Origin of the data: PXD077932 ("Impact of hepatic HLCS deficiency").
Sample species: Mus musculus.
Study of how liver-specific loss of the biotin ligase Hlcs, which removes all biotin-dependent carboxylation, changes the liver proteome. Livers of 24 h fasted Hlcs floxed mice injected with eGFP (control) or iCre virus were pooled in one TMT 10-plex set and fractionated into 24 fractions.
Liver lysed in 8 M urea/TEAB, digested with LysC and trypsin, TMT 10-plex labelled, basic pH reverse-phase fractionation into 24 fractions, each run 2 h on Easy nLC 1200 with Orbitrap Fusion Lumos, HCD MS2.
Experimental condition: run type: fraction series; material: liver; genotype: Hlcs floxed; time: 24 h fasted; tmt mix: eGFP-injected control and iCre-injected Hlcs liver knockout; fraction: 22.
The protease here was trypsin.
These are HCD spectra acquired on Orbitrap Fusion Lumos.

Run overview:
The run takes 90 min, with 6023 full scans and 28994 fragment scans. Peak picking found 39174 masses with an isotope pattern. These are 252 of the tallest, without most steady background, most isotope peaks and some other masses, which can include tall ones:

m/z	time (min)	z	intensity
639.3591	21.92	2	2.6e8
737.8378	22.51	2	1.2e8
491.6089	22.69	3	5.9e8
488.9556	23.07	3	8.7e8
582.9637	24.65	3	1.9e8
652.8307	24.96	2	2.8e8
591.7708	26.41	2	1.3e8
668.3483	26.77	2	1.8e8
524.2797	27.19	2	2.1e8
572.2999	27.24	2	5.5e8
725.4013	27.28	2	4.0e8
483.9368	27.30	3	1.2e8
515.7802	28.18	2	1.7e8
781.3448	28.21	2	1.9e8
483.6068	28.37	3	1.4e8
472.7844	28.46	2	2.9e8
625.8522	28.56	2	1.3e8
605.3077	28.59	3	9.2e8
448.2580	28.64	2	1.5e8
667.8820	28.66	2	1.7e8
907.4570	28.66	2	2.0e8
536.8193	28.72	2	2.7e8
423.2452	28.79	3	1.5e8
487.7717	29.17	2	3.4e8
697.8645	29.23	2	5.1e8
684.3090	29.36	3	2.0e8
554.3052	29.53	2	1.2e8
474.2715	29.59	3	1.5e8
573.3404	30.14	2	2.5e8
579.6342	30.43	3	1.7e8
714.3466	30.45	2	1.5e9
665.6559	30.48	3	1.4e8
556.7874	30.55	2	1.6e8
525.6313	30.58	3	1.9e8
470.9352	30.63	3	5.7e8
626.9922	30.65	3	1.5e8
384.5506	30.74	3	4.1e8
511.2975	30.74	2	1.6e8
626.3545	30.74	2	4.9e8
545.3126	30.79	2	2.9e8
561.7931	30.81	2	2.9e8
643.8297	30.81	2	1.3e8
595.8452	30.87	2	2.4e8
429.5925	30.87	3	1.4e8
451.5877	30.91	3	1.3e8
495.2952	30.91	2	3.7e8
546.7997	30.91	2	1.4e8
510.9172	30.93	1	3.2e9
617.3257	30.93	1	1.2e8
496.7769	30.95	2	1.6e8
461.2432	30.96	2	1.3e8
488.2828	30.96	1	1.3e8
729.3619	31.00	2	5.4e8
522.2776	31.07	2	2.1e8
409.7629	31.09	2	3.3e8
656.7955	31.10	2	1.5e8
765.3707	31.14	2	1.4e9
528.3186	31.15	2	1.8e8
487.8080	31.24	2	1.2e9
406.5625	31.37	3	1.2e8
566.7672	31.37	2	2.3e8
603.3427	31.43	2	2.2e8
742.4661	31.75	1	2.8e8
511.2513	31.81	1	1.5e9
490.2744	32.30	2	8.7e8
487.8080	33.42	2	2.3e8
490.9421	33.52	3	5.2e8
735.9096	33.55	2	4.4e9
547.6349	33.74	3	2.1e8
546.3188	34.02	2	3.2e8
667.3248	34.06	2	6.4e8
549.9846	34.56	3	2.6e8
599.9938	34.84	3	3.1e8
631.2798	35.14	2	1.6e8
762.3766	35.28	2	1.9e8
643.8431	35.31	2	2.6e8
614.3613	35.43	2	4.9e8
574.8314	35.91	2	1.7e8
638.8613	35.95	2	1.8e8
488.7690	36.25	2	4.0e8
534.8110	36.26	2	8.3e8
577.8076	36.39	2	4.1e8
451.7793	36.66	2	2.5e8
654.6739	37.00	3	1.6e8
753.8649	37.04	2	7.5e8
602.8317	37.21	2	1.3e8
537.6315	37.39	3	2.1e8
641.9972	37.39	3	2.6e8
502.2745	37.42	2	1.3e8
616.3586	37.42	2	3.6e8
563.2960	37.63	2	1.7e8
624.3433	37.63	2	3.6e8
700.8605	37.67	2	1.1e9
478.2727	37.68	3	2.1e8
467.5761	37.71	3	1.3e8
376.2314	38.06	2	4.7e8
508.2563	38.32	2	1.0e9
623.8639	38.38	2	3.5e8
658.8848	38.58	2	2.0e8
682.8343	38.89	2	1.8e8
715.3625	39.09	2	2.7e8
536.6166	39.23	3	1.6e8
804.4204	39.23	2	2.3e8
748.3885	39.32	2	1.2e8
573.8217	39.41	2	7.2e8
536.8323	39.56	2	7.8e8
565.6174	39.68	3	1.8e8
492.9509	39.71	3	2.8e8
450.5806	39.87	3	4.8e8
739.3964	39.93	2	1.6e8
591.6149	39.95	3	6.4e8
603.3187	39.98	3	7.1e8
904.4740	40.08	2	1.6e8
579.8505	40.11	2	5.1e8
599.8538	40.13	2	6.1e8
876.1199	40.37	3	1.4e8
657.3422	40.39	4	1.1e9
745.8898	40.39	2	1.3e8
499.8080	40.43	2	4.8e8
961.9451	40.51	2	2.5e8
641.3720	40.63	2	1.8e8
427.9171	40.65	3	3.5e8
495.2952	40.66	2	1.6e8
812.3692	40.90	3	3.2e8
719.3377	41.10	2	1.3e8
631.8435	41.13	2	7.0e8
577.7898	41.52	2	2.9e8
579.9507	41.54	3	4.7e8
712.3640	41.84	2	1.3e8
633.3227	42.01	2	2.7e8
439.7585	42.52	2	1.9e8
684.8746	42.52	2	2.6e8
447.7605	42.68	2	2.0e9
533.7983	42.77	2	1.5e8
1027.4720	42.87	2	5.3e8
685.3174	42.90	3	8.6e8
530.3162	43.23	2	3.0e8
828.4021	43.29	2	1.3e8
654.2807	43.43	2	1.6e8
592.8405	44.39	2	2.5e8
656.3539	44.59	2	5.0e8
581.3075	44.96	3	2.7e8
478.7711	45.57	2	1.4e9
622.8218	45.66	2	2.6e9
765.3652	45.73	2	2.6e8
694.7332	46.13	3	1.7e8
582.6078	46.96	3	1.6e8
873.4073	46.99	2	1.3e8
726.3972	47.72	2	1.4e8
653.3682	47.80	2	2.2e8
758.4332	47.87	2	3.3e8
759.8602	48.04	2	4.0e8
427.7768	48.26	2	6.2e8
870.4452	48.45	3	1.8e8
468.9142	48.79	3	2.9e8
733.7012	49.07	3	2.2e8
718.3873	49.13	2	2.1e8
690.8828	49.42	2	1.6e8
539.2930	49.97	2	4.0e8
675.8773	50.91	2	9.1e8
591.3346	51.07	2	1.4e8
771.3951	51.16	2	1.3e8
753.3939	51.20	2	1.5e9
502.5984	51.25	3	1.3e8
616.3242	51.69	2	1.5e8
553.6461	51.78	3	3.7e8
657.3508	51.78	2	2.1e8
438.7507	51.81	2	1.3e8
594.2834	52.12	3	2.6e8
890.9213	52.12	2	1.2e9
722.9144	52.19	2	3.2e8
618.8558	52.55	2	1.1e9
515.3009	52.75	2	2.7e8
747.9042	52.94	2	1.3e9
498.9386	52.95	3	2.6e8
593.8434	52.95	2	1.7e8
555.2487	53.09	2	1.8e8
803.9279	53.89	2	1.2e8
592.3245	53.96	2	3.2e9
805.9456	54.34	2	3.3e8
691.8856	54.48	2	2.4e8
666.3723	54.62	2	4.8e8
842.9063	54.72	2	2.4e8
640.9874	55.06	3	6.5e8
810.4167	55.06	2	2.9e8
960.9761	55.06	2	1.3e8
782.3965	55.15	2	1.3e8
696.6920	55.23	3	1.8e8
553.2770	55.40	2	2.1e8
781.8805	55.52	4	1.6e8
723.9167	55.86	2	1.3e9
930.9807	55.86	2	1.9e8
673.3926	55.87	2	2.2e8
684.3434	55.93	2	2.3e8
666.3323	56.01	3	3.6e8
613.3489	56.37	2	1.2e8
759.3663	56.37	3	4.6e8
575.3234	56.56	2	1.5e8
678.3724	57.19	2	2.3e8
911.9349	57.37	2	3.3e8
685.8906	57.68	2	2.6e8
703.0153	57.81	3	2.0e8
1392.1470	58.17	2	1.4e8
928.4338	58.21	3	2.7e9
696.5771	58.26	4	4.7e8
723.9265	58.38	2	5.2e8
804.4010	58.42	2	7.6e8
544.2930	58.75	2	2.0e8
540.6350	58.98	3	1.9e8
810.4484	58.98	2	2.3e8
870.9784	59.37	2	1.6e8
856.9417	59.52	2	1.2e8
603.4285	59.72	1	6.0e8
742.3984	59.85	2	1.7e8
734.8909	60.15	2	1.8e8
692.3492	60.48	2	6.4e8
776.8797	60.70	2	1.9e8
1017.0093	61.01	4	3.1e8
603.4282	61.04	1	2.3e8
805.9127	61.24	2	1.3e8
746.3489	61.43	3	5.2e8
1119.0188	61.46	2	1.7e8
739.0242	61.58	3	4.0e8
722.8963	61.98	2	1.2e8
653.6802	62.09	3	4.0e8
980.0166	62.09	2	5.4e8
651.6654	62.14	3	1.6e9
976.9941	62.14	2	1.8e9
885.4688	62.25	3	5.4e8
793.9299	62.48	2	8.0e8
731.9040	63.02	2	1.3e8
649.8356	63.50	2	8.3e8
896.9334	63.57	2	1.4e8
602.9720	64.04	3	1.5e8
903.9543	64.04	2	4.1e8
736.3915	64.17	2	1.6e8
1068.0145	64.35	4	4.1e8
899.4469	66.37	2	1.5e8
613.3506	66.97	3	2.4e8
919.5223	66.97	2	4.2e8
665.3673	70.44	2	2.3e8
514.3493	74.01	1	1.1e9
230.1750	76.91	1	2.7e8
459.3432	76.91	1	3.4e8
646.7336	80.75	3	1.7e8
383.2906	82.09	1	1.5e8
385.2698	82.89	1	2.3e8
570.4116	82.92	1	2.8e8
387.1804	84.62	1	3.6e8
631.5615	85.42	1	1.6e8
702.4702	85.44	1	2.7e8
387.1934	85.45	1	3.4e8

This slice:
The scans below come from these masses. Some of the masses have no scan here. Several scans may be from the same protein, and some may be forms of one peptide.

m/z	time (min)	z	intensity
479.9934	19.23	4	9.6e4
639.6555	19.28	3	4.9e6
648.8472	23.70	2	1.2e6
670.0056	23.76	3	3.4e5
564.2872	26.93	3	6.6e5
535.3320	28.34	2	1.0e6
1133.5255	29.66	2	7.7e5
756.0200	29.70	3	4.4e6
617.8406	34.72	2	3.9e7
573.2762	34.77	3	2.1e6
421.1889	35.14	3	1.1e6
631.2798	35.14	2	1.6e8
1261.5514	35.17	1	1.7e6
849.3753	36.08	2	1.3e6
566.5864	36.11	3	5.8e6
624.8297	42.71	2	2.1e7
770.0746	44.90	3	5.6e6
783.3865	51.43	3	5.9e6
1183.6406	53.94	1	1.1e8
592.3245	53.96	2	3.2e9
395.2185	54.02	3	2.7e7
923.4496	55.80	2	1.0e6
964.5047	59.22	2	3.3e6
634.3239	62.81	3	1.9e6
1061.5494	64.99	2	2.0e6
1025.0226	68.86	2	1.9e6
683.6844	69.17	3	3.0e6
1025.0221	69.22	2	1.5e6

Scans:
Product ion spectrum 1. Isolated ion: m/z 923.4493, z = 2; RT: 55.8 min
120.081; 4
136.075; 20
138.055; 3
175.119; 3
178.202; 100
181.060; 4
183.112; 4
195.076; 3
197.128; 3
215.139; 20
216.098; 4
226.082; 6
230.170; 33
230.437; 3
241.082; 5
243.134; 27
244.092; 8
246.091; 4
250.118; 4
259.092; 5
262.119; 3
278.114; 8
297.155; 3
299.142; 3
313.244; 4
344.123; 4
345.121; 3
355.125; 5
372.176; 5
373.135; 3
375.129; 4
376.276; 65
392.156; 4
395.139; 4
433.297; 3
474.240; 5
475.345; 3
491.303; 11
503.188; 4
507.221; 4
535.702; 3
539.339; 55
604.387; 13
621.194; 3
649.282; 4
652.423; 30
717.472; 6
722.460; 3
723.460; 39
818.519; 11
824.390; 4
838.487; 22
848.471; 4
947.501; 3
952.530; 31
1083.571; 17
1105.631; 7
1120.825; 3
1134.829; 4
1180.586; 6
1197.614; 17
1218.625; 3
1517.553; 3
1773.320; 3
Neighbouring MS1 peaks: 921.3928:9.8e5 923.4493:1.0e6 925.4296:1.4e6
Shortlist: {"LEENYNMNDALYK(+229.16)": "99%"}
Peak annotations: 376.276 y1 | 539.339 y2 | 652.423 y3 | 723.460 y4 | 838.487 y5 | 952.530 y6 | 1083.571 y7 | 1197.614 y8 | 243.134 b2 | 372.176 b3 | 649.282 b5 | 1180.586 y8-NH3 | 215.139 a2 | 216.098 EN-CO internal | 226.082 EN-H2O internal | 241.082 EE-H2O internal | 244.092 EN internal | 246.091 NM internal | 250.118 NY-CO internal | 259.092 EE internal | 278.114 NY internal | 355.125 EEN-H2O internal | 373.135 EEN internal | 392.156 NYN internal | 136.075 Imm-Y | 230.170 intact tag

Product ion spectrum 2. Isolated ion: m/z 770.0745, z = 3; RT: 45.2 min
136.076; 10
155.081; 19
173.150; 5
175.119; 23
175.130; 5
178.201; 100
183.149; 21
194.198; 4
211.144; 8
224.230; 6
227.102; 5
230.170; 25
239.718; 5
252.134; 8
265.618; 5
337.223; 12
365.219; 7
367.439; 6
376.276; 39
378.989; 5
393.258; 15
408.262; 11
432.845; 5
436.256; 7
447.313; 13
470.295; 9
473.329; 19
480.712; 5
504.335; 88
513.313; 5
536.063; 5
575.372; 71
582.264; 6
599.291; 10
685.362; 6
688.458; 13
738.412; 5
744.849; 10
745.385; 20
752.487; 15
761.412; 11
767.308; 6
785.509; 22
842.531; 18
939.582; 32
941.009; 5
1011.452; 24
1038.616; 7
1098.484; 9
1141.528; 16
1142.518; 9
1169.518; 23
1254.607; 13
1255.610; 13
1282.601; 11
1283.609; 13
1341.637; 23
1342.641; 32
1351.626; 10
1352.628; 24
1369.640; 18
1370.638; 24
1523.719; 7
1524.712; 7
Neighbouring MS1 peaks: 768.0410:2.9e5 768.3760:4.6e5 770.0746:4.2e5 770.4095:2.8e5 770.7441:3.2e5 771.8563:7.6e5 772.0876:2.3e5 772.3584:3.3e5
Shortlist: {"AENQRPAEDSALSPGPLAGAK(+229.16)": "99%"}
Peak annotations: 376.276 y1 | 447.313 y2 | 504.335 y3 | 575.372 y4 | 688.458 y5 | 785.509 y6 | 393.258 y6(2+) | 842.531 y7 | 939.582 y8 | 470.295 y8(2+) | 599.291 b5 | 1011.452 b9 | 1098.484 b10 | 1169.518 b11 | 1282.601 b12 | 1369.640 b13 | 1523.719 b15 | 582.264 b5-NH3 | 1351.626 b13-H2O | 1141.528 a11 | 1254.607 a12 | 1341.637 a13 | 155.081 PG internal | 183.149 PL-CO internal | 211.144 PL internal | 252.134 PGP internal | 365.219 PGPL internal | 436.256 PGPLA internal | 230.170 intact tag | 1255.610 a12 13C | 1283.609 b12 13C | 1342.641 a13 13C | 1370.638 b13 13C | 1524.712 b15 13C

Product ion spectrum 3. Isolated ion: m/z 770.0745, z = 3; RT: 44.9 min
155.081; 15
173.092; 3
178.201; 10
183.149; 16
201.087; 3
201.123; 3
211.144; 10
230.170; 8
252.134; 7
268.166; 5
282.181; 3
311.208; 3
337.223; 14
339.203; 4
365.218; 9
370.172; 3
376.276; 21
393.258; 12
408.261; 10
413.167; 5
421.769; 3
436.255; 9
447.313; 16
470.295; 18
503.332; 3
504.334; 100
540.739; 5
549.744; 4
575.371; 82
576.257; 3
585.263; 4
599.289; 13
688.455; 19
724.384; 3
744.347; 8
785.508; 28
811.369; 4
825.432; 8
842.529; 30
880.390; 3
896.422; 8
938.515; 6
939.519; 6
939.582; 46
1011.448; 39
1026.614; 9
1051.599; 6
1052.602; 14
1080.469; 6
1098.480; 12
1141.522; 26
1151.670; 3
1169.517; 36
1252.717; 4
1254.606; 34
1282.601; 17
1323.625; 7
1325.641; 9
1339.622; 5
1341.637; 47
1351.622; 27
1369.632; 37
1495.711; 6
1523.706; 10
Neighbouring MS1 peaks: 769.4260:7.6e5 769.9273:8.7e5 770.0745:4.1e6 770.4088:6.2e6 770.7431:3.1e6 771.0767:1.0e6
The same precursor as scan 2 and at about the same time. Recurring here: scan 2's y3, y4, y5, y6, y6(2+), y7, y8 and y8(2+).
Shortlist: {"AENQRPAEDSALSPGPLAGAK(+229.16)": "99%"}
Peak annotations: 376.276 y1 | 447.313 y2 | 504.334 y3 | 575.371 y4 | 688.455 y5 | 785.508 y6 | 393.258 y6(2+) | 842.529 y7 | 421.769 y7(2+) | 939.582 y8 | 470.295 y8(2+) | 1026.614 y9 | 201.087 b2 | 599.289 b5 | 896.422 b8 | 1011.448 b9 | 1098.480 b10 | 549.744 b10(2+) | 1169.517 b11 | 585.263 b11(2+) | 1282.601 b12 | 1369.632 b13 | 1523.706 b15 | 1080.469 b10-H2O | 540.739 b10-H2O(2+) | 576.257 b11-H2O(2+) | 1351.622 b13-H2O | 173.092 a2 | 1141.522 a11 | 1254.606 a12 | 1341.637 a13 | 1495.711 a15 | 155.081 PG internal | 183.149 PL-CO internal | 201.123 LS internal | 211.144 PL internal | 252.134 PGP internal | 268.166 GPL internal | 282.181 PLA internal | 339.203 GPLA internal | 365.218 PGPL internal | 413.167 PAED internal | 436.255 PGPLA internal | 230.170 intact tag

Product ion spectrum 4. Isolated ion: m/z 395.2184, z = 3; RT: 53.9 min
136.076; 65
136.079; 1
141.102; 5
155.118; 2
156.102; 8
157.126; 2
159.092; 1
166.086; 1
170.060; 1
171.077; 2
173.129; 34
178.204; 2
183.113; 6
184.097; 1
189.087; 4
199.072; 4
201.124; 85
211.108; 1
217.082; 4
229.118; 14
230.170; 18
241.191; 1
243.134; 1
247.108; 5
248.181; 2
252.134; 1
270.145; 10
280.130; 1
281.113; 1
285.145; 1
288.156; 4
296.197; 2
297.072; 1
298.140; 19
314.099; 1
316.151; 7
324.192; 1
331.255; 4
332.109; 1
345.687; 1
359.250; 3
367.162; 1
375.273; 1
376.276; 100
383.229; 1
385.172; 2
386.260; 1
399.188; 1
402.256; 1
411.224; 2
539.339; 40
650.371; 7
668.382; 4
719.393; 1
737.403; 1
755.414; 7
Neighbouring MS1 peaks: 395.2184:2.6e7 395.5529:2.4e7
Shortlist: {"DISLSEYK(+229.16)": "99%"}
Peak annotations: 376.276 y1 | 539.339 y2 | 668.382 y3 | 755.414 y4 | 229.118 b2 | 316.151 b3 | 359.250 y1-NH3 | 650.371 y3-H2O | 737.403 y4-H2O | 211.108 b2-H2O | 298.140 b3-H2O | 411.224 b4-H2O | 201.124 a2 | 288.156 a3 | 189.087 SE-CO internal | 199.072 SE-H2O internal | 217.082 SE internal | 136.076 Imm-Y | 230.170 intact tag

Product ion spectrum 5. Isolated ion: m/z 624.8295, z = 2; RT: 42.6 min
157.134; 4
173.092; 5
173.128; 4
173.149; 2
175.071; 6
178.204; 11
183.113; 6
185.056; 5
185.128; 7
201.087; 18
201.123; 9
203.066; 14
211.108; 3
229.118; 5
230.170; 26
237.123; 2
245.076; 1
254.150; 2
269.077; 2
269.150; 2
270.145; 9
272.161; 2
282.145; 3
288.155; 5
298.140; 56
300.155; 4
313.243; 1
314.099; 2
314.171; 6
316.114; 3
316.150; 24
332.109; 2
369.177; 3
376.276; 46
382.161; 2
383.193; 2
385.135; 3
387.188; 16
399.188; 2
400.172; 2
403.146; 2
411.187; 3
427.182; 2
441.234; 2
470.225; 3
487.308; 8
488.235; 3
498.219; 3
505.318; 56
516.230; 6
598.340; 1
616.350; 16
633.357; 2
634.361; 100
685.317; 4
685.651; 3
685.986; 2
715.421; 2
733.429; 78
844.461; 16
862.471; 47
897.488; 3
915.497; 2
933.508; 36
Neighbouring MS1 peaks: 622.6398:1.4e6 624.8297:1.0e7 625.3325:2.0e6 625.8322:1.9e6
Shortlist: {"DSLAEVEEK(+229.16)": "99%"}
Peak annotations: 376.276 y1 | 505.318 y2 | 634.361 y3 | 733.429 y4 | 862.471 y5 | 933.508 y6 | 203.066 b2 | 316.150 b3 | 387.188 b4 | 516.230 b5 | 487.308 y2-H2O | 616.350 y3-H2O | 715.421 y4-H2O | 844.461 y5-H2O | 915.497 y6-H2O | 185.056 b2-H2O | 298.140 b3-H2O | 369.177 b4-H2O | 498.219 b5-H2O | 175.071 a2 | 288.155 a3 | 488.235 a5 | 157.134 LA-CO internal | 173.092 AE-CO internal | 173.128 SL-CO internal | 183.113 SL-H2O internal | 185.128 LA internal | 201.087 AE internal | 201.123 SL internal | 211.108 EV-H2O internal | 229.118 EV internal | 254.150 SLA-H2O internal | 272.161 SLA internal | 282.145 AEV-H2O internal | 300.155 AEV internal | 314.171 LAE internal | 230.170 intact tag

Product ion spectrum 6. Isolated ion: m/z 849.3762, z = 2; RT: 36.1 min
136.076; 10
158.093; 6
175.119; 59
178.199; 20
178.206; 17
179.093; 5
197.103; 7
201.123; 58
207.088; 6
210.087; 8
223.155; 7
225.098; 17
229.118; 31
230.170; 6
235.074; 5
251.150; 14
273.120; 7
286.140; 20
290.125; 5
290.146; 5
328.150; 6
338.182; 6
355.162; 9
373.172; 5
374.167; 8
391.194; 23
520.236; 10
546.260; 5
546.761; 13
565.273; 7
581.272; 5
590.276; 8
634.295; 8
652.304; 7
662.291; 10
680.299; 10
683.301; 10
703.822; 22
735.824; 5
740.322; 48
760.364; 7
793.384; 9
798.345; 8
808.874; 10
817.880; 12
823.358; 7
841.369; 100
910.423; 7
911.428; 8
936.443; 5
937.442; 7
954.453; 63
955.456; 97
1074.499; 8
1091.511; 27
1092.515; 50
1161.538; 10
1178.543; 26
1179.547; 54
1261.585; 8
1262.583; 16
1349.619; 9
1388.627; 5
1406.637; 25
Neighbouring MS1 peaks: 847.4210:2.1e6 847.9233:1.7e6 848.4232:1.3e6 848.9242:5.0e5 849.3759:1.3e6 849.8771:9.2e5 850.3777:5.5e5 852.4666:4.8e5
Shortlist: {"DLGSM(+15.99)SHLTGYETDR": "99%"}
Peak annotations: 175.119 y1 | 290.146 y2 | 391.194 y3 | 520.236 y4 | 683.301 y5 | 740.322 y6 | 841.369 y7 | 954.453 y8 | 1091.511 y9 | 546.260 y9(2+) | 1178.543 y10 | 229.118 b2 | 286.140 b3 | 373.172 b4 | 158.093 y1-NH3 | 273.120 y2-NH3 | 374.167 y3-NH3 | 823.358 y7-H2O | 936.443 y8-H2O | 1261.585 y11-CH4SO | 355.162 b4-H2O | 680.299 b7-CH4SO | 793.384 b8-CH4SO | 201.123 a2 | 197.103 SH-CO internal | 207.088 SH-H2O internal | 223.155 HL-CO internal | 225.098 SH internal | 235.074 SM(+15.99) internal | 251.150 HL internal | 338.182 SHL internal | 136.076 Imm-Y

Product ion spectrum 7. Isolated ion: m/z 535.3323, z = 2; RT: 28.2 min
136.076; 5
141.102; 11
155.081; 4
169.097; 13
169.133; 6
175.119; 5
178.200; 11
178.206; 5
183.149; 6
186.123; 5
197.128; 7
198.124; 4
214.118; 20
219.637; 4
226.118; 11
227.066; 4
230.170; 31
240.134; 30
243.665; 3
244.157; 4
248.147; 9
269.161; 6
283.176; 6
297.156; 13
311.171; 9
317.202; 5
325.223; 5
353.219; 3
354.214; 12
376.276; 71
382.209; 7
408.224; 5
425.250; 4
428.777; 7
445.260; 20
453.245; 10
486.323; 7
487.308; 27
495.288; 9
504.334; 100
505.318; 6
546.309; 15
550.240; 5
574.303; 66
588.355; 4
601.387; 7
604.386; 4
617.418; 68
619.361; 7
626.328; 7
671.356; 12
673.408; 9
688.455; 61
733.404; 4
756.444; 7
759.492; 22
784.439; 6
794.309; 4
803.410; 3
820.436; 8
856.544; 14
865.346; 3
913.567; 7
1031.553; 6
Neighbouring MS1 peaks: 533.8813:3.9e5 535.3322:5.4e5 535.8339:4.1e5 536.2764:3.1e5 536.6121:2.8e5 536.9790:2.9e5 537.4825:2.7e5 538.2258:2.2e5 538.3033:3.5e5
Shortlist: {"APAGILNGK(+229.16)": "95%"}
Peak annotations: 376.276 y1 | 169.097 b2 | 240.134 b3 | 297.156 b4 | 505.318 b6-H2O | 619.361 b7-H2O | 141.102 a2 | 269.161 a4 | 230.170 intact tag

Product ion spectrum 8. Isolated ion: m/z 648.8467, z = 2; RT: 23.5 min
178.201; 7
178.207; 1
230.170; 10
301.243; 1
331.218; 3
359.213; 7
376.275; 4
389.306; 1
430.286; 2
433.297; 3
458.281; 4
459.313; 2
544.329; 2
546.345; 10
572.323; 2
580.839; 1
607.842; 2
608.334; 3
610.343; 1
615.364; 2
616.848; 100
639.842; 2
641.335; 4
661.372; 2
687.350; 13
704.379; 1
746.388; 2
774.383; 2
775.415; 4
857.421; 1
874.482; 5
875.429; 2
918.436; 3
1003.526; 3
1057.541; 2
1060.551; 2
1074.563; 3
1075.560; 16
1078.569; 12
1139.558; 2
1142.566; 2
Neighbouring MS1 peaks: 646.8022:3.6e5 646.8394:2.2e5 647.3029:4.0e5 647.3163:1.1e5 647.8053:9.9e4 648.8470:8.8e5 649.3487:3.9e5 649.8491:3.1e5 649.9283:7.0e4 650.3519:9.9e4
Shortlist: {"(+229.16)-EVNDSM(+15.99)K(+229.16)": "99%"}
Peak annotations: 376.275 y1 | 610.343 y3 | 359.213 b1 | 458.281 b2 | 572.323 b3 | 687.350 b4 | 774.383 b5 | 459.313 y2-CH4SO | 546.345 y3-CH4SO | 661.372 y4-CH4SO | 775.415 y5-CH4SO | 874.482 y6-CH4SO | 857.421 b6-CH4SO | 331.218 a1 | 430.286 a2 | 544.329 a3 | 746.388 a5 | 616.848 prec-CH4SO(2+) | 639.842 prec-H2O(2+) | 230.170 intact tag

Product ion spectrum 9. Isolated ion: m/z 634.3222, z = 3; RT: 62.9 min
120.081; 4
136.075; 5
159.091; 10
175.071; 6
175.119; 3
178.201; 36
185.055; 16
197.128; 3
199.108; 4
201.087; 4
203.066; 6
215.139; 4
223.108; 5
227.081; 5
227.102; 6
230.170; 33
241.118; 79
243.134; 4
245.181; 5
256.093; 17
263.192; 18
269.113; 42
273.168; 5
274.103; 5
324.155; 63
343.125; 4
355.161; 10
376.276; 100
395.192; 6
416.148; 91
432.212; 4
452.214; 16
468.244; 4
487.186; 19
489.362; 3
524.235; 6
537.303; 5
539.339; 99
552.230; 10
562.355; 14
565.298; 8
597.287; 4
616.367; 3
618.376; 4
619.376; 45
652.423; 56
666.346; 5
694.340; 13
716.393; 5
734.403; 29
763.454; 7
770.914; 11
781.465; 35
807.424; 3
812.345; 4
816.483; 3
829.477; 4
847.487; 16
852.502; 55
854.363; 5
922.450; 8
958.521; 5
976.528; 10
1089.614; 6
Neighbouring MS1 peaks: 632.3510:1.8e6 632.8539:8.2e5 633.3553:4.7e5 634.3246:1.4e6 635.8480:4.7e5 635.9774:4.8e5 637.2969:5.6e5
Shortlist: {"DSASPPEQLELDGWK(+229.16)": "99%"}
Peak annotations: 376.276 y1 | 562.355 y2 | 619.376 y3 | 734.403 y4 | 847.487 y5 | 976.528 y6 | 1089.614 y7 | 770.914 y11(2+) | 203.066 b2 | 274.103 b3 | 812.345 b8 | 273.168 y2-NH3(2+) | 716.393 y4-H2O | 829.477 y5-H2O | 958.521 y6-H2O | 185.055 b2-H2O | 256.093 b3-H2O | 343.125 b4-H2O | 175.071 a2 | 324.155 PPE internal | 355.161 PEQ internal | 452.214 PPEQ internal | 468.244 PEQL internal | 565.298 PPEQL internal | 597.287 PEQLE internal | 694.340 PPEQLE internal | 159.091 Imm-W | 230.170 intact tag

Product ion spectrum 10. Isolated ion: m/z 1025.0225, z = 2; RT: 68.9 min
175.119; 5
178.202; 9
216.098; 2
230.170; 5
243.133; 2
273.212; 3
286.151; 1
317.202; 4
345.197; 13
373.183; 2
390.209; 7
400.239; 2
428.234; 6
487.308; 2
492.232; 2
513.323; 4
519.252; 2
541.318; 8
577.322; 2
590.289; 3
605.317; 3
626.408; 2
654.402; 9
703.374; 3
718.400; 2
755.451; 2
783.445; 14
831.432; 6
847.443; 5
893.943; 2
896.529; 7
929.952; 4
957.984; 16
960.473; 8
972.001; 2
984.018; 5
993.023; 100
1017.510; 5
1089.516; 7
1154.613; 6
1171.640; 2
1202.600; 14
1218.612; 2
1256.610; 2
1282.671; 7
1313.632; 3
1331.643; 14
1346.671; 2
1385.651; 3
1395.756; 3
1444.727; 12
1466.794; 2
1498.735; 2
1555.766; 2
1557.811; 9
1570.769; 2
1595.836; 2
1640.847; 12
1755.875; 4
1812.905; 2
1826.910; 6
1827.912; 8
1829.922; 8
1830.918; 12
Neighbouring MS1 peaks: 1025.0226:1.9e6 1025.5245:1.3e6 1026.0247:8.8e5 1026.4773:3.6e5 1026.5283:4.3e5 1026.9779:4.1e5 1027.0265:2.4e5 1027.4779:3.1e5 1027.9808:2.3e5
Shortlist: {"(+229.16)-DM(+15.99)LLELEEQLAESQR": "99%"}
Peak annotations: 175.119 y1 | 390.209 y3 | 519.252 y4 | 590.289 y5 | 703.374 y6 | 831.432 y7 | 960.473 y8 | 1089.516 y9 | 1202.600 y10 | 1331.643 y11 | 1444.727 y12 | 1557.811 y13 | 345.197 b1 | 492.232 b2 | 605.317 b3 | 718.400 b4 | 847.443 b5 | 1218.612 b8 | 1346.671 b9 | 286.151 y2-NH3 | 373.183 y3-NH3 | 1313.632 y11-H2O | 1640.847 y14-CH4SO | 428.234 b2-CH4SO | 541.318 b3-CH4SO | 654.402 b4-CH4SO | 783.445 b5-CH4SO | 896.529 b6-CH4SO | 1154.613 b8-CH4SO | 1282.671 b9-CH4SO | 1395.756 b10-CH4SO | 1466.794 b11-CH4SO | 1595.836 b12-CH4SO | 317.202 a1 | 577.322 a3 | 993.023 prec-CH4SO(2+) | 230.170 intact tag

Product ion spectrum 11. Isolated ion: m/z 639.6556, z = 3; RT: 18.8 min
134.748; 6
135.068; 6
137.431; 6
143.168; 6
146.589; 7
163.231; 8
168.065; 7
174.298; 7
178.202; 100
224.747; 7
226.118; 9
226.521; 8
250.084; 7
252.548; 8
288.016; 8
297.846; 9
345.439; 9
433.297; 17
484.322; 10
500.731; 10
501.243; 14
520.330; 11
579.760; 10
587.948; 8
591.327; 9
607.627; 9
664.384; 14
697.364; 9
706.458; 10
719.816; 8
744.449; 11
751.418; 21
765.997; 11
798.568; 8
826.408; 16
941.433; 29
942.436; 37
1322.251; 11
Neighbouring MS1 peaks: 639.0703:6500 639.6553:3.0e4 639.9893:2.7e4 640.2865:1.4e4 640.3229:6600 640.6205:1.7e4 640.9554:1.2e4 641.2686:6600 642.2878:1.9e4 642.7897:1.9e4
Shortlist: {"AGSREPVEDPQSGSSGK(+229.16)": "99%"}
Peak annotations: 433.297 y2 | 520.330 y3 | 664.384 y5 | 751.418 y6 | 501.243 b5 | 697.364 b7 | 826.408 b8 | 941.433 b9

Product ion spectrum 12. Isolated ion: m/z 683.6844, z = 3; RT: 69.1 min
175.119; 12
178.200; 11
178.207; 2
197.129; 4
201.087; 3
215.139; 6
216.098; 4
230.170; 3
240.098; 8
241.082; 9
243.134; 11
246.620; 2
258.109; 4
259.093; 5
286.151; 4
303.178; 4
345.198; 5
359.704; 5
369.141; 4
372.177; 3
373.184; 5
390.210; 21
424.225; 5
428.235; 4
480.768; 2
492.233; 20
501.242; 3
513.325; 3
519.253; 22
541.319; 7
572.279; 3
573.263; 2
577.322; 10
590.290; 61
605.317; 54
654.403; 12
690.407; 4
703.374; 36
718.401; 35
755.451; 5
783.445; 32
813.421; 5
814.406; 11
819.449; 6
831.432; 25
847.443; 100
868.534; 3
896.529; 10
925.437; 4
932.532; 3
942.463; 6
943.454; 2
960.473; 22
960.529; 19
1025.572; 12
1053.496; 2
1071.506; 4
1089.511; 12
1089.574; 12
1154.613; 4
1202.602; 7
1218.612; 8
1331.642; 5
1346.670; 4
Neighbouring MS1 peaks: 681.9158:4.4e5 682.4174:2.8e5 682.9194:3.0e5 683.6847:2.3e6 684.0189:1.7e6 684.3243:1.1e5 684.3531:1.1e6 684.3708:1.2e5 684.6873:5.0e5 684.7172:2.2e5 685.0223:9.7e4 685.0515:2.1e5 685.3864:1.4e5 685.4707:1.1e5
Same neutral mass as scan 10, in a different charge state and at about the same time. The peaks in common include that scan's y4, y5, y6, y7, y8, y9, y10 and y11.
Shortlist: {"(+229.16)-DM(+15.99)LLELEEQLAESQR": "99%"}
Peak annotations: 175.119 y1 | 303.178 y2 | 390.210 y3 | 519.253 y4 | 590.290 y5 | 703.374 y6 | 831.432 y7 | 960.473 y8 | 1089.511 y9 | 1202.602 y10 | 1331.642 y11 | 345.198 b1 | 492.233 b2 | 605.317 b3 | 718.401 b4 | 847.443 b5 | 960.529 b6 | 1089.574 b7 | 1218.612 b8 | 1346.670 b9 | 286.151 y2-NH3 | 373.184 y3-NH3 | 501.242 y4-H2O | 572.279 y5-H2O | 573.263 y5-NH3 | 813.421 y7-H2O | 814.406 y7-NH3 | 942.463 y8-H2O | 943.454 y8-NH3 | 1071.506 y9-H2O | 428.235 b2-CH4SO | 541.319 b3-CH4SO | 654.403 b4-CH4SO | 783.445 b5-CH4SO | 896.529 b6-CH4SO | 1025.572 b7-CH4SO | 1154.613 b8-CH4SO | 577.322 a3 | 690.407 a4 | 819.449 a5 | 932.532 a6 | 201.087 AE internal | 215.139 LE-CO internal | 216.098 SQ internal | 240.098 EQ-H2O internal | 241.082 EE-H2O internal | 243.134 LE internal | 258.109 EQ internal | 259.093 EE internal | 372.177 ELE internal | 230.170 intact tag

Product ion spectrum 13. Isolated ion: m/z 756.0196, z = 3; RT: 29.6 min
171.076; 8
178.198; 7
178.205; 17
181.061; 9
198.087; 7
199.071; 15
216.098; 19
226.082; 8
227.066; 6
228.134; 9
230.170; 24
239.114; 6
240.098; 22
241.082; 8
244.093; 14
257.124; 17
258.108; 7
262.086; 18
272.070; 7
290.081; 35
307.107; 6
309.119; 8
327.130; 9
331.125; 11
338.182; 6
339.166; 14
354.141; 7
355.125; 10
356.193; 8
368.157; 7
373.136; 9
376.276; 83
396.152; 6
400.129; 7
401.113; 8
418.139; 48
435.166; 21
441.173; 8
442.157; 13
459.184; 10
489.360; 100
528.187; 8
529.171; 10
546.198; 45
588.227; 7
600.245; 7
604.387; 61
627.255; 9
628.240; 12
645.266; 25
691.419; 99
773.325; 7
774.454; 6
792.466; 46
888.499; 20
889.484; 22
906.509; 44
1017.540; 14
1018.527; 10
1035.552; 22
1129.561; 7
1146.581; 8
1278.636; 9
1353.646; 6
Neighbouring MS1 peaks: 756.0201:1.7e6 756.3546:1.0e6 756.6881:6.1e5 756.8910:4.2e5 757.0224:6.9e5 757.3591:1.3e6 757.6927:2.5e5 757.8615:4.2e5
Shortlist: {"C(+57.02)EQQVQSQDQENTSDLK(+229.16)": "99%"}
Peak annotations: 376.276 y1 | 489.360 y2 | 604.387 y3 | 691.419 y4 | 792.466 y5 | 906.509 y6 | 1035.552 y7 | 1278.636 y9 | 290.081 b2 | 418.139 b3 | 546.198 b4 | 645.266 b5 | 773.325 b6 | 774.454 y5-H2O | 888.499 y6-H2O | 889.484 y6-NH3 | 1017.540 y7-H2O | 1018.527 y7-NH3 | 1146.581 y8-NH3 | 272.070 b2-H2O | 400.129 b3-H2O | 401.113 b3-NH3 | 528.187 b4-H2O | 529.171 b4-NH3 | 627.255 b5-H2O | 628.240 b5-NH3 | 262.086 a2 | 198.087 QS-H2O internal | 216.098 QS internal | 228.134 QV internal | 240.098 EQ-H2O internal | 244.093 QD internal | 257.124 QQ internal | 258.108 EQ internal | 331.125 SQD internal | 355.125 DQE-H2O internal | 356.193 QQV internal | 373.136 DQE internal | 459.184 QSQD internal | 230.170 intact tag

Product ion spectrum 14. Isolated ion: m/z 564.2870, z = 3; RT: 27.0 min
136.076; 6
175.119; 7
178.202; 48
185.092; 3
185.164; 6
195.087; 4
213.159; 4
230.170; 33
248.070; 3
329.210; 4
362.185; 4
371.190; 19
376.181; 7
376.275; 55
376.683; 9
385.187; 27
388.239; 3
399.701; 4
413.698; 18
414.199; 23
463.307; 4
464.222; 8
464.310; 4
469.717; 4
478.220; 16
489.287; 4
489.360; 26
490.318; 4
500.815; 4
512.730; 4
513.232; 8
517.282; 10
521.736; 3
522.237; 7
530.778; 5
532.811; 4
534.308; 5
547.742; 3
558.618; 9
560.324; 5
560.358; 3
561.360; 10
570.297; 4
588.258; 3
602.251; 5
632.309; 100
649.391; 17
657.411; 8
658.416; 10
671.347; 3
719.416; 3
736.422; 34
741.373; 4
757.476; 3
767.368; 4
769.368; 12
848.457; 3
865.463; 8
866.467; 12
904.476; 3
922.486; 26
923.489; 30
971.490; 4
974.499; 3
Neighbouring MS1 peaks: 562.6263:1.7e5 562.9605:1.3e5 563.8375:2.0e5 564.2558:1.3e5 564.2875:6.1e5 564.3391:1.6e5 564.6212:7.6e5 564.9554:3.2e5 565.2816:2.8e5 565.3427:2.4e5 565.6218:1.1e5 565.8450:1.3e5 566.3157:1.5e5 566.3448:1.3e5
Shortlist: {"(+229.16)-GTEN(+0.98)HGESC(+57.02)LK(+229.16)": "99%"}
Peak annotations: 376.275 y1 | 489.360 y2 | 649.391 y3 | 736.422 y4 | 865.463 y5 | 922.486 y6 | 388.239 b2 | 517.282 b3 | 632.309 b4 | 769.368 b5 | 385.187 b5(2+) | 413.698 b6(2+) | 478.220 b7(2+) | 521.736 b8(2+) | 904.476 y6-H2O | 376.181 b5-H2O(2+) | 512.730 b8-H2O(2+) | 489.287 a3 | 741.373 a5 | 195.087 HG internal | 248.070 SC(+57.02) internal | 230.170 intact tag | 923.489 y6 13C

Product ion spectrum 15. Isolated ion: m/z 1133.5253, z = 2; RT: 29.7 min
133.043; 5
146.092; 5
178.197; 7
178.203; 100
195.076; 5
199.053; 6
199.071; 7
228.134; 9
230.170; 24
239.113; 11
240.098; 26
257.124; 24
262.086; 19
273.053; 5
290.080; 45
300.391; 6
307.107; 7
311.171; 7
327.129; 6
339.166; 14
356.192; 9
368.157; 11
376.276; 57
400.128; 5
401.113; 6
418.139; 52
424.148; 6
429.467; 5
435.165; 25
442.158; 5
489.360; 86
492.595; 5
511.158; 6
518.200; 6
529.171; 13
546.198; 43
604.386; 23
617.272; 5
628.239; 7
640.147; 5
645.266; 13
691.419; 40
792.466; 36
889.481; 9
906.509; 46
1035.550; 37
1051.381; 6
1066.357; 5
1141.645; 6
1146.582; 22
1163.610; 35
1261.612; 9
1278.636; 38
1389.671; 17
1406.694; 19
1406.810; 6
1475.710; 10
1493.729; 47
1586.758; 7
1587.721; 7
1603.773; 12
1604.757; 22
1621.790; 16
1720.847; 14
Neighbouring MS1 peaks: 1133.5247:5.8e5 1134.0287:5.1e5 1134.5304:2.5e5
The same neutral mass as scan 13, at another charge and at about the same time. Recurring here: scan 13's y1, y2, y3, y4, y5, y6, y7 and y9.
Shortlist: {"C(+57.02)EQQVQSQDQENTSDLK(+229.16)": "99%"}
Peak annotations: 376.276 y1 | 489.360 y2 | 604.386 y3 | 691.419 y4 | 792.466 y5 | 906.509 y6 | 1035.550 y7 | 1163.610 y8 | 1278.636 y9 | 1406.694 y10 | 1493.729 y11 | 1621.790 y12 | 1720.847 y13 | 290.080 b2 | 418.139 b3 | 546.198 b4 | 645.266 b5 | 889.481 y6-NH3 | 1146.582 y8-NH3 | 1261.612 y9-NH3 | 1389.671 y10-NH3 | 1475.710 y11-H2O | 1603.773 y12-H2O | 1604.757 y12-NH3 | 400.128 b3-H2O | 401.113 b3-NH3 | 529.171 b4-NH3 | 628.239 b5-NH3 | 133.043 a1 | 262.086 a2 | 518.200 a4 | 617.272 a5 | 228.134 QV internal | 257.124 QQ internal | 356.192 QQV internal | 230.170 intact tag

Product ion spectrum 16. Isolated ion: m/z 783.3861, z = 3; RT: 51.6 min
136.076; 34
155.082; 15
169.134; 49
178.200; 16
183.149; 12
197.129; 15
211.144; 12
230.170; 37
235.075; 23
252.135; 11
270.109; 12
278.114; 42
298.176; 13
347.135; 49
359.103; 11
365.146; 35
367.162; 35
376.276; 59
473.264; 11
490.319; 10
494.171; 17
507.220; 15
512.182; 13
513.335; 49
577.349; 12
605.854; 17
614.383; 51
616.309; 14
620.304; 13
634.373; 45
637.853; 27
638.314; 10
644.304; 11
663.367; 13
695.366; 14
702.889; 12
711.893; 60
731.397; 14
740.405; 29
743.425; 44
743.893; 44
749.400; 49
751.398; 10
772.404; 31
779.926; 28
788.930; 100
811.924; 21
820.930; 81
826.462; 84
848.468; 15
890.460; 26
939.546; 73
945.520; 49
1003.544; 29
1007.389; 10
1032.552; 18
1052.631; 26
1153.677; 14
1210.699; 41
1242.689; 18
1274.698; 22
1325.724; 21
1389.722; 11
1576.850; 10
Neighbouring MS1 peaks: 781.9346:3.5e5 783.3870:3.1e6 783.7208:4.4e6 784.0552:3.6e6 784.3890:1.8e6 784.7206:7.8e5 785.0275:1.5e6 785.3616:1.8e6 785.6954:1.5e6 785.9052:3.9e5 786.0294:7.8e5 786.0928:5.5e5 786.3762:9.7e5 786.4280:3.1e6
Shortlist: {"EPAC(+57.02)TYGNNVPLSPVDGSNK(+229.16)": "99%"}
Peak annotations: 376.276 y1 | 490.319 y2 | 577.349 y3 | 634.373 y4 | 749.400 y5 | 848.468 y6 | 945.520 y7 | 473.264 y7(2+) | 1032.552 y8 | 1242.689 y10 | 1007.389 b9 | 136.076 Imm-Y | 230.170 intact tag

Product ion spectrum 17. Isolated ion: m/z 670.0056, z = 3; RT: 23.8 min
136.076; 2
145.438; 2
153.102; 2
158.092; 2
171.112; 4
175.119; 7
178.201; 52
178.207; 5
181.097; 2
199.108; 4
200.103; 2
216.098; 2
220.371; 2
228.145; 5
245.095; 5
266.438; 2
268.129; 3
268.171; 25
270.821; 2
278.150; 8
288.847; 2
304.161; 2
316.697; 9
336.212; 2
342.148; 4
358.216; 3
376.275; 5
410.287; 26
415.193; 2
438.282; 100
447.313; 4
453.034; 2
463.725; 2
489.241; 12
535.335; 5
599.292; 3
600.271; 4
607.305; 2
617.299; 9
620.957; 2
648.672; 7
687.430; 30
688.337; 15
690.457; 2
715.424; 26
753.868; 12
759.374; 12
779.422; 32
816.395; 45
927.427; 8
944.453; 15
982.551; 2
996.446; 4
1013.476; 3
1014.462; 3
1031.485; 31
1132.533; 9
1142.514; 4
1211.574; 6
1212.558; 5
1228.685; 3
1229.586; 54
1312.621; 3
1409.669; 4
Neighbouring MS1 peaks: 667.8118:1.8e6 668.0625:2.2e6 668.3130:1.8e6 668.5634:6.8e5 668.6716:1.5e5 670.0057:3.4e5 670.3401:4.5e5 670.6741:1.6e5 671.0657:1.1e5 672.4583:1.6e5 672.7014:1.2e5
Shortlist: {"RAPLPPM(+15.99)PTSQGAAQGQER": "98%"}
Peak annotations: 175.119 y1 | 304.161 y2 | 489.241 y4 | 617.299 y5 | 688.337 y6 | 759.374 y7 | 816.395 y8 | 944.453 y9 | 1031.485 y10 | 1132.533 y11 | 1229.586 y12 | 228.145 b2 | 438.282 b4 | 535.335 b5 | 268.171 b5(2+) | 316.697 b6(2+) | 779.422 b7 | 158.092 y1-NH3 | 415.193 y3-NH3 | 599.292 y5-H2O | 600.271 y5-NH3 | 927.427 y9-NH3 | 463.725 y9-H2O(2+) | 1013.476 y10-H2O | 1014.462 y10-NH3 | 1211.574 y12-H2O | 1212.558 y12-NH3 | 1312.621 y13-CH4SO | 1409.669 y14-CH4SO | 715.424 b7-CH4SO | 410.287 a4 | 648.672 prec-CH4SO(3+) | 171.112 PT-CO internal | 181.097 PT-H2O internal | 199.108 PT internal | 200.103 AQ internal | 216.098 SQ internal | 245.095 PM(+15.99) internal | 342.148 PPM(+15.99) internal

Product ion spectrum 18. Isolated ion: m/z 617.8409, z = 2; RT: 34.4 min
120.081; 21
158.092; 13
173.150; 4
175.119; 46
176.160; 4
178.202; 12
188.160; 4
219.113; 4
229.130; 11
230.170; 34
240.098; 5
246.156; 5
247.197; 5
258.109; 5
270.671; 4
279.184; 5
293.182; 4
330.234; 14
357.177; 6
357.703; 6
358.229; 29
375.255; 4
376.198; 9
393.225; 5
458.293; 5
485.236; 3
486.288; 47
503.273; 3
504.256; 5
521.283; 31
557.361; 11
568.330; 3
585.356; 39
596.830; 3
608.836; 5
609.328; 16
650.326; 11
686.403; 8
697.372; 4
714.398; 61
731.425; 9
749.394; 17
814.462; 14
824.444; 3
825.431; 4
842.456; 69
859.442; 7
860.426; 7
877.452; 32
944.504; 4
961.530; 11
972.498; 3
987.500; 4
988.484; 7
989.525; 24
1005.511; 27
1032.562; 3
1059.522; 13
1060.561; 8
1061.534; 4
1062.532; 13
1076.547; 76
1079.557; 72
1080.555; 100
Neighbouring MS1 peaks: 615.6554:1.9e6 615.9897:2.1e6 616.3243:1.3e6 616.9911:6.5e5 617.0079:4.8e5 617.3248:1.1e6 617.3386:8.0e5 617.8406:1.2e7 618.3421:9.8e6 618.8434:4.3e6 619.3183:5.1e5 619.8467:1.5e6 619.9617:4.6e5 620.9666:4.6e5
Shortlist: {"(+229.16)-QQVEQFAR": "99%"}
Peak annotations: 175.119 y1 | 246.156 y2 | 393.225 y3 | 521.283 y4 | 650.326 y5 | 749.394 y6 | 877.452 y7 | 358.229 b1 | 486.288 b2 | 585.356 b3 | 714.398 b4 | 842.456 b5 | 989.525 b6 | 1060.561 b7 | 158.092 y1-NH3 | 229.130 y2-NH3 | 376.198 y3-NH3 | 503.273 y4-H2O | 504.256 y4-NH3 | 859.442 y7-H2O | 860.426 y7-NH3 | 568.330 b3-NH3 | 697.372 b4-NH3 | 824.444 b5-H2O | 825.431 b5-NH3 | 972.498 b6-NH3 | 330.234 a1 | 458.293 a2 | 557.361 a3 | 686.403 a4 | 814.462 a5 | 961.530 a6 | 1032.562 a7 | 608.836 prec-H2O(2+) | 609.328 prec-NH3(2+) | 219.113 FA internal | 240.098 EQ-H2O internal | 258.109 EQ internal | 357.177 QVE internal | 485.236 QVEQ internal | 120.081 Imm-F | 230.170 intact tag

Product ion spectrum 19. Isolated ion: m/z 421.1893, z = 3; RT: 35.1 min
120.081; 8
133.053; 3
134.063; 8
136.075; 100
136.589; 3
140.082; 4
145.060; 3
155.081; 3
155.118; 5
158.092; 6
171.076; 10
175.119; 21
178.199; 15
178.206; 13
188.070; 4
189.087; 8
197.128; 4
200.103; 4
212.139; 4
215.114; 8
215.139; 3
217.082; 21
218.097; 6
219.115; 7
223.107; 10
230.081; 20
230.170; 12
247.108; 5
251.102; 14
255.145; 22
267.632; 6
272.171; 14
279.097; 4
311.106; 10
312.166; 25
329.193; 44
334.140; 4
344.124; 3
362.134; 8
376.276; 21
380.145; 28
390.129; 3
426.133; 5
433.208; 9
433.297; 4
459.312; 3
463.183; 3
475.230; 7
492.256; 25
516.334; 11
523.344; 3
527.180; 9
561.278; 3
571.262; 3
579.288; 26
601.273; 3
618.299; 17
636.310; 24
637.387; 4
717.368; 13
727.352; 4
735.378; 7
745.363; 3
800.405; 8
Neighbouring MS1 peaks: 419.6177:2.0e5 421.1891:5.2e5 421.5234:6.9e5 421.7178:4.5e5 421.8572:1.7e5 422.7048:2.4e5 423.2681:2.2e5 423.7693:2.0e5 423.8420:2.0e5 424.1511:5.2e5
Shortlist: {"TDYM(+15.99)VGSYGPR": "99%"}
Peak annotations: 175.119 y1 | 272.171 y2 | 136.589 y2(2+) | 329.193 y3 | 492.256 y4 | 579.288 y5 | 636.310 y6 | 735.378 y7 | 217.082 b2 | 380.145 b3 | 527.180 b4 | 158.092 y1-NH3 | 255.145 y2-NH3 | 312.166 y3-NH3 | 475.230 y4-NH3 | 561.278 y5-H2O | 618.299 y6-H2O | 717.368 y7-H2O | 362.134 b3-H2O | 463.183 b4-CH4SO | 189.087 a2 | 145.060 GS internal | 155.081 GP internal | 223.107 SY-CO internal | 251.102 SY internal | 279.097 DY internal | 311.106 YM(+15.99) internal | 426.133 DYM(+15.99) internal | 136.075 Imm-Y

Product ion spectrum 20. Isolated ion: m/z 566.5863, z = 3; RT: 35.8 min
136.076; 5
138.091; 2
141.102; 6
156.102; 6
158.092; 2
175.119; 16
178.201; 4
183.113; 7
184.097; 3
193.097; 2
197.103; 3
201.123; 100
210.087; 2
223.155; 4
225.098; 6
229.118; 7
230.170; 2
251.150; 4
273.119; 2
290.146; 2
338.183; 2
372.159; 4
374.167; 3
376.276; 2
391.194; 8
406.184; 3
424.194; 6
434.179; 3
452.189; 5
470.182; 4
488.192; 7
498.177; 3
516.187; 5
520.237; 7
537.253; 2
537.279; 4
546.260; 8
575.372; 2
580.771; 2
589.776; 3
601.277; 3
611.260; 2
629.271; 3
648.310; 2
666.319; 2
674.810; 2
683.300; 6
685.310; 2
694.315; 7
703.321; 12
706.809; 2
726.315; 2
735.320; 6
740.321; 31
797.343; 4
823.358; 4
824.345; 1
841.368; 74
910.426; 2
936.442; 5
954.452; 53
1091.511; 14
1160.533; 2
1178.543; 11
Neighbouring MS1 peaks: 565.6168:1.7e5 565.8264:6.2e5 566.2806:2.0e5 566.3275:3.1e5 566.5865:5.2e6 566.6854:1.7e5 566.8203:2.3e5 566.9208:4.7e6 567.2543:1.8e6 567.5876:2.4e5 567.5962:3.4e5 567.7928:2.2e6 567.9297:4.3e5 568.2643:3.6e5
Same neutral mass as scan 6, in a different charge state and at about the same time. Recurring here: that scan's y4, y5, y6, y7, y8, y9, y9(2+) and y10.
Shortlist: {"DLGSM(+15.99)SHLTGYETDR": "99%"}
Peak annotations: 175.119 y1 | 290.146 y2 | 391.194 y3 | 520.237 y4 | 683.300 y5 | 740.321 y6 | 841.368 y7 | 954.452 y8 | 1091.511 y9 | 546.260 y9(2+) | 1178.543 y10 | 589.776 y10(2+) | 706.809 y12(2+) | 735.320 y13(2+) | 229.118 b2 | 158.092 y1-NH3 | 273.119 y2-NH3 | 374.167 y3-NH3 | 823.358 y7-H2O | 824.345 y7-NH3 | 936.442 y8-H2O | 537.253 y9-H2O(2+) | 1160.533 y10-H2O | 580.771 y10-H2O(2+) | 674.810 y12-CH4SO(2+) | 703.321 y13-CH4SO(2+) | 726.315 y13-H2O(2+) | 201.123 a2 | 197.103 SH-CO internal | 223.155 HL-CO internal | 225.098 SH internal | 251.150 HL internal | 338.183 SHL internal | 136.076 Imm-Y

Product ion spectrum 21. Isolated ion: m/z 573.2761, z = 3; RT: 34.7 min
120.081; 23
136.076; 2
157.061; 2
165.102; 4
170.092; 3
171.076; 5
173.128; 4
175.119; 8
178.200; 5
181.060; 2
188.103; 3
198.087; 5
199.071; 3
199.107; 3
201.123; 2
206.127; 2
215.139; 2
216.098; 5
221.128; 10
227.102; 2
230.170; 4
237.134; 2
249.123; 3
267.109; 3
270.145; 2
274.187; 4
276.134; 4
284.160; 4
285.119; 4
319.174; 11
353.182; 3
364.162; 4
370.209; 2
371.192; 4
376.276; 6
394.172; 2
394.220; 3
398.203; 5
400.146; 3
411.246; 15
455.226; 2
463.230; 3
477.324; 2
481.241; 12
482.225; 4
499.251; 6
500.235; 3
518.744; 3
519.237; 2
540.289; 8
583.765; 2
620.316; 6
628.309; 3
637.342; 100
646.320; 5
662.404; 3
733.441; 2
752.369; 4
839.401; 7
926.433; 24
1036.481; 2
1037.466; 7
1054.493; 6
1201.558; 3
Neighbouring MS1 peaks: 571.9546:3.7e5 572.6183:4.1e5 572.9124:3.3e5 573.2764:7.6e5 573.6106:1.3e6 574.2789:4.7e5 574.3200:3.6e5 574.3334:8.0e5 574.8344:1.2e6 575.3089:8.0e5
Shortlist: {"QSSLTFQSSDPEHVR": "99%"}
Peak annotations: 175.119 y1 | 274.187 y2 | 411.246 y3 | 206.127 y3(2+) | 540.289 y4 | 637.342 y5 | 319.174 y5(2+) | 752.369 y6 | 839.401 y7 | 926.433 y8 | 1054.493 y9 | 1201.558 y10 | 216.098 b2 | 394.220 y3-NH3 | 620.316 y5-NH3 | 1036.481 y9-H2O | 1037.466 y9-NH3 | 518.744 y9-H2O(2+) | 519.237 y9-NH3(2+) | 198.087 b2-H2O | 199.071 b2-NH3 | 285.119 b3-H2O | 398.203 b4-H2O | 499.251 b5-H2O | 500.235 b5-NH3 | 646.320 b6-H2O | 188.103 a2 | 173.128 SL-CO internal | 199.107 PE-CO internal | 201.123 SL internal | 215.139 LT internal | 221.128 TF-CO internal | 227.102 PE internal | 237.134 HV internal | 249.123 TF internal | 267.109 EH internal | 276.134 FQ internal | 364.162 PEH internal | 463.230 PEHV internal | 120.081 Imm-F

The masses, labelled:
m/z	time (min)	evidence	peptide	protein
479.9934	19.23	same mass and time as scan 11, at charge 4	AGSREPVEDPQSGSSGK(+229.16)	Lrrfip1
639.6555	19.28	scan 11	AGSREPVEDPQSGSSGK(+229.16)	Lrrfip1
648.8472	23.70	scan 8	(+229.16)-EVNDSM(+15.99)K(+229.16)	Xpo7
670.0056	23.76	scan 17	RAPLPPM(+15.99)PTSQGAAQGQER	Cobll1
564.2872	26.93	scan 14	(+229.16)-GTEN(+0.98)HGESC(+57.02)LK(+229.16)	Lrrfip1
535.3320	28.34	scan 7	APAGILNGK(+229.16)	Mthfd1
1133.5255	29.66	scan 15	C(+57.02)EQQVQSQDQENTSDLK(+229.16)	Lrrfip1
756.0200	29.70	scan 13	C(+57.02)EQQVQSQDQENTSDLK(+229.16)	Lrrfip1
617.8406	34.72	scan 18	(+229.16)-QQVEQFAR	Shmt2
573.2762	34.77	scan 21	QSSLTFQSSDPEHVR	Cobll1
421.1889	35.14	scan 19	TDYM(+15.99)VGSYGPR	Arhgdia
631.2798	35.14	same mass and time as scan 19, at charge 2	TDYM(+15.99)VGSYGPR	Arhgdia
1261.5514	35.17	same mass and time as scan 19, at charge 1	TDYM(+15.99)VGSYGPR	Arhgdia
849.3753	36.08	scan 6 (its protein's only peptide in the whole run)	DLGSM(+15.99)SHLTGYETDR	Coq6 (rests on one peptide)
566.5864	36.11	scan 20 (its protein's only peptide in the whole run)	DLGSM(+15.99)SHLTGYETDR	Coq6 (rests on one peptide)
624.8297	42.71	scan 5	DSLAEVEEK(+229.16)	Lrrfip1
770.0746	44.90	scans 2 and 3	AENQRPAEDSALSPGPLAGAK(+229.16)	Lrrfip1
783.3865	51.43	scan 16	EPAC(+57.02)TYGNNVPLSPVDGSNK(+229.16)	Cobll1
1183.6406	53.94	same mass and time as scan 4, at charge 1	DISLSEYK(+229.16)	Prdx1
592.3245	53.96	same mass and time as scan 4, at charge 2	DISLSEYK(+229.16)	Prdx1
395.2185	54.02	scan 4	DISLSEYK(+229.16)	Prdx1
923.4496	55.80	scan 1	LEENYNMNDALYK(+229.16)	Serpinb6
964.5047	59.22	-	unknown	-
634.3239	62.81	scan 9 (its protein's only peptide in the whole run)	DSASPPEQLELDGWK(+229.16)	Trmt10c (rests on one peptide)
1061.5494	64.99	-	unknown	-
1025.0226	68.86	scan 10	(+229.16)-DM(+15.99)LLELEEQLAESQR	Lrrfip1
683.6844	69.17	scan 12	(+229.16)-DM(+15.99)LLELEEQLAESQR	Lrrfip1
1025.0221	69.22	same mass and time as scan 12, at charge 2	(+229.16)-DM(+15.99)LLELEEQLAESQR	Lrrfip1

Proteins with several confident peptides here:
- Scans 2, 3, 5, 10, 11, 12, 13, 14 and 15: 6 peptides of Leucine-rich repeat flightless-interacting protein 1 (Lrrfip1, Q3UZ39). These scans cover residues 106-114, 141-155, 290-327, 436-446 and 612-628 of its 729 residues.
- Scans 16, 17 and 21: 3 peptides of Cordon-bleu protein-like 1 (Cobll1, Q3UMF0). These scans cover residues 338-356, 758-777 and 1213-1227 of its 1273 residues.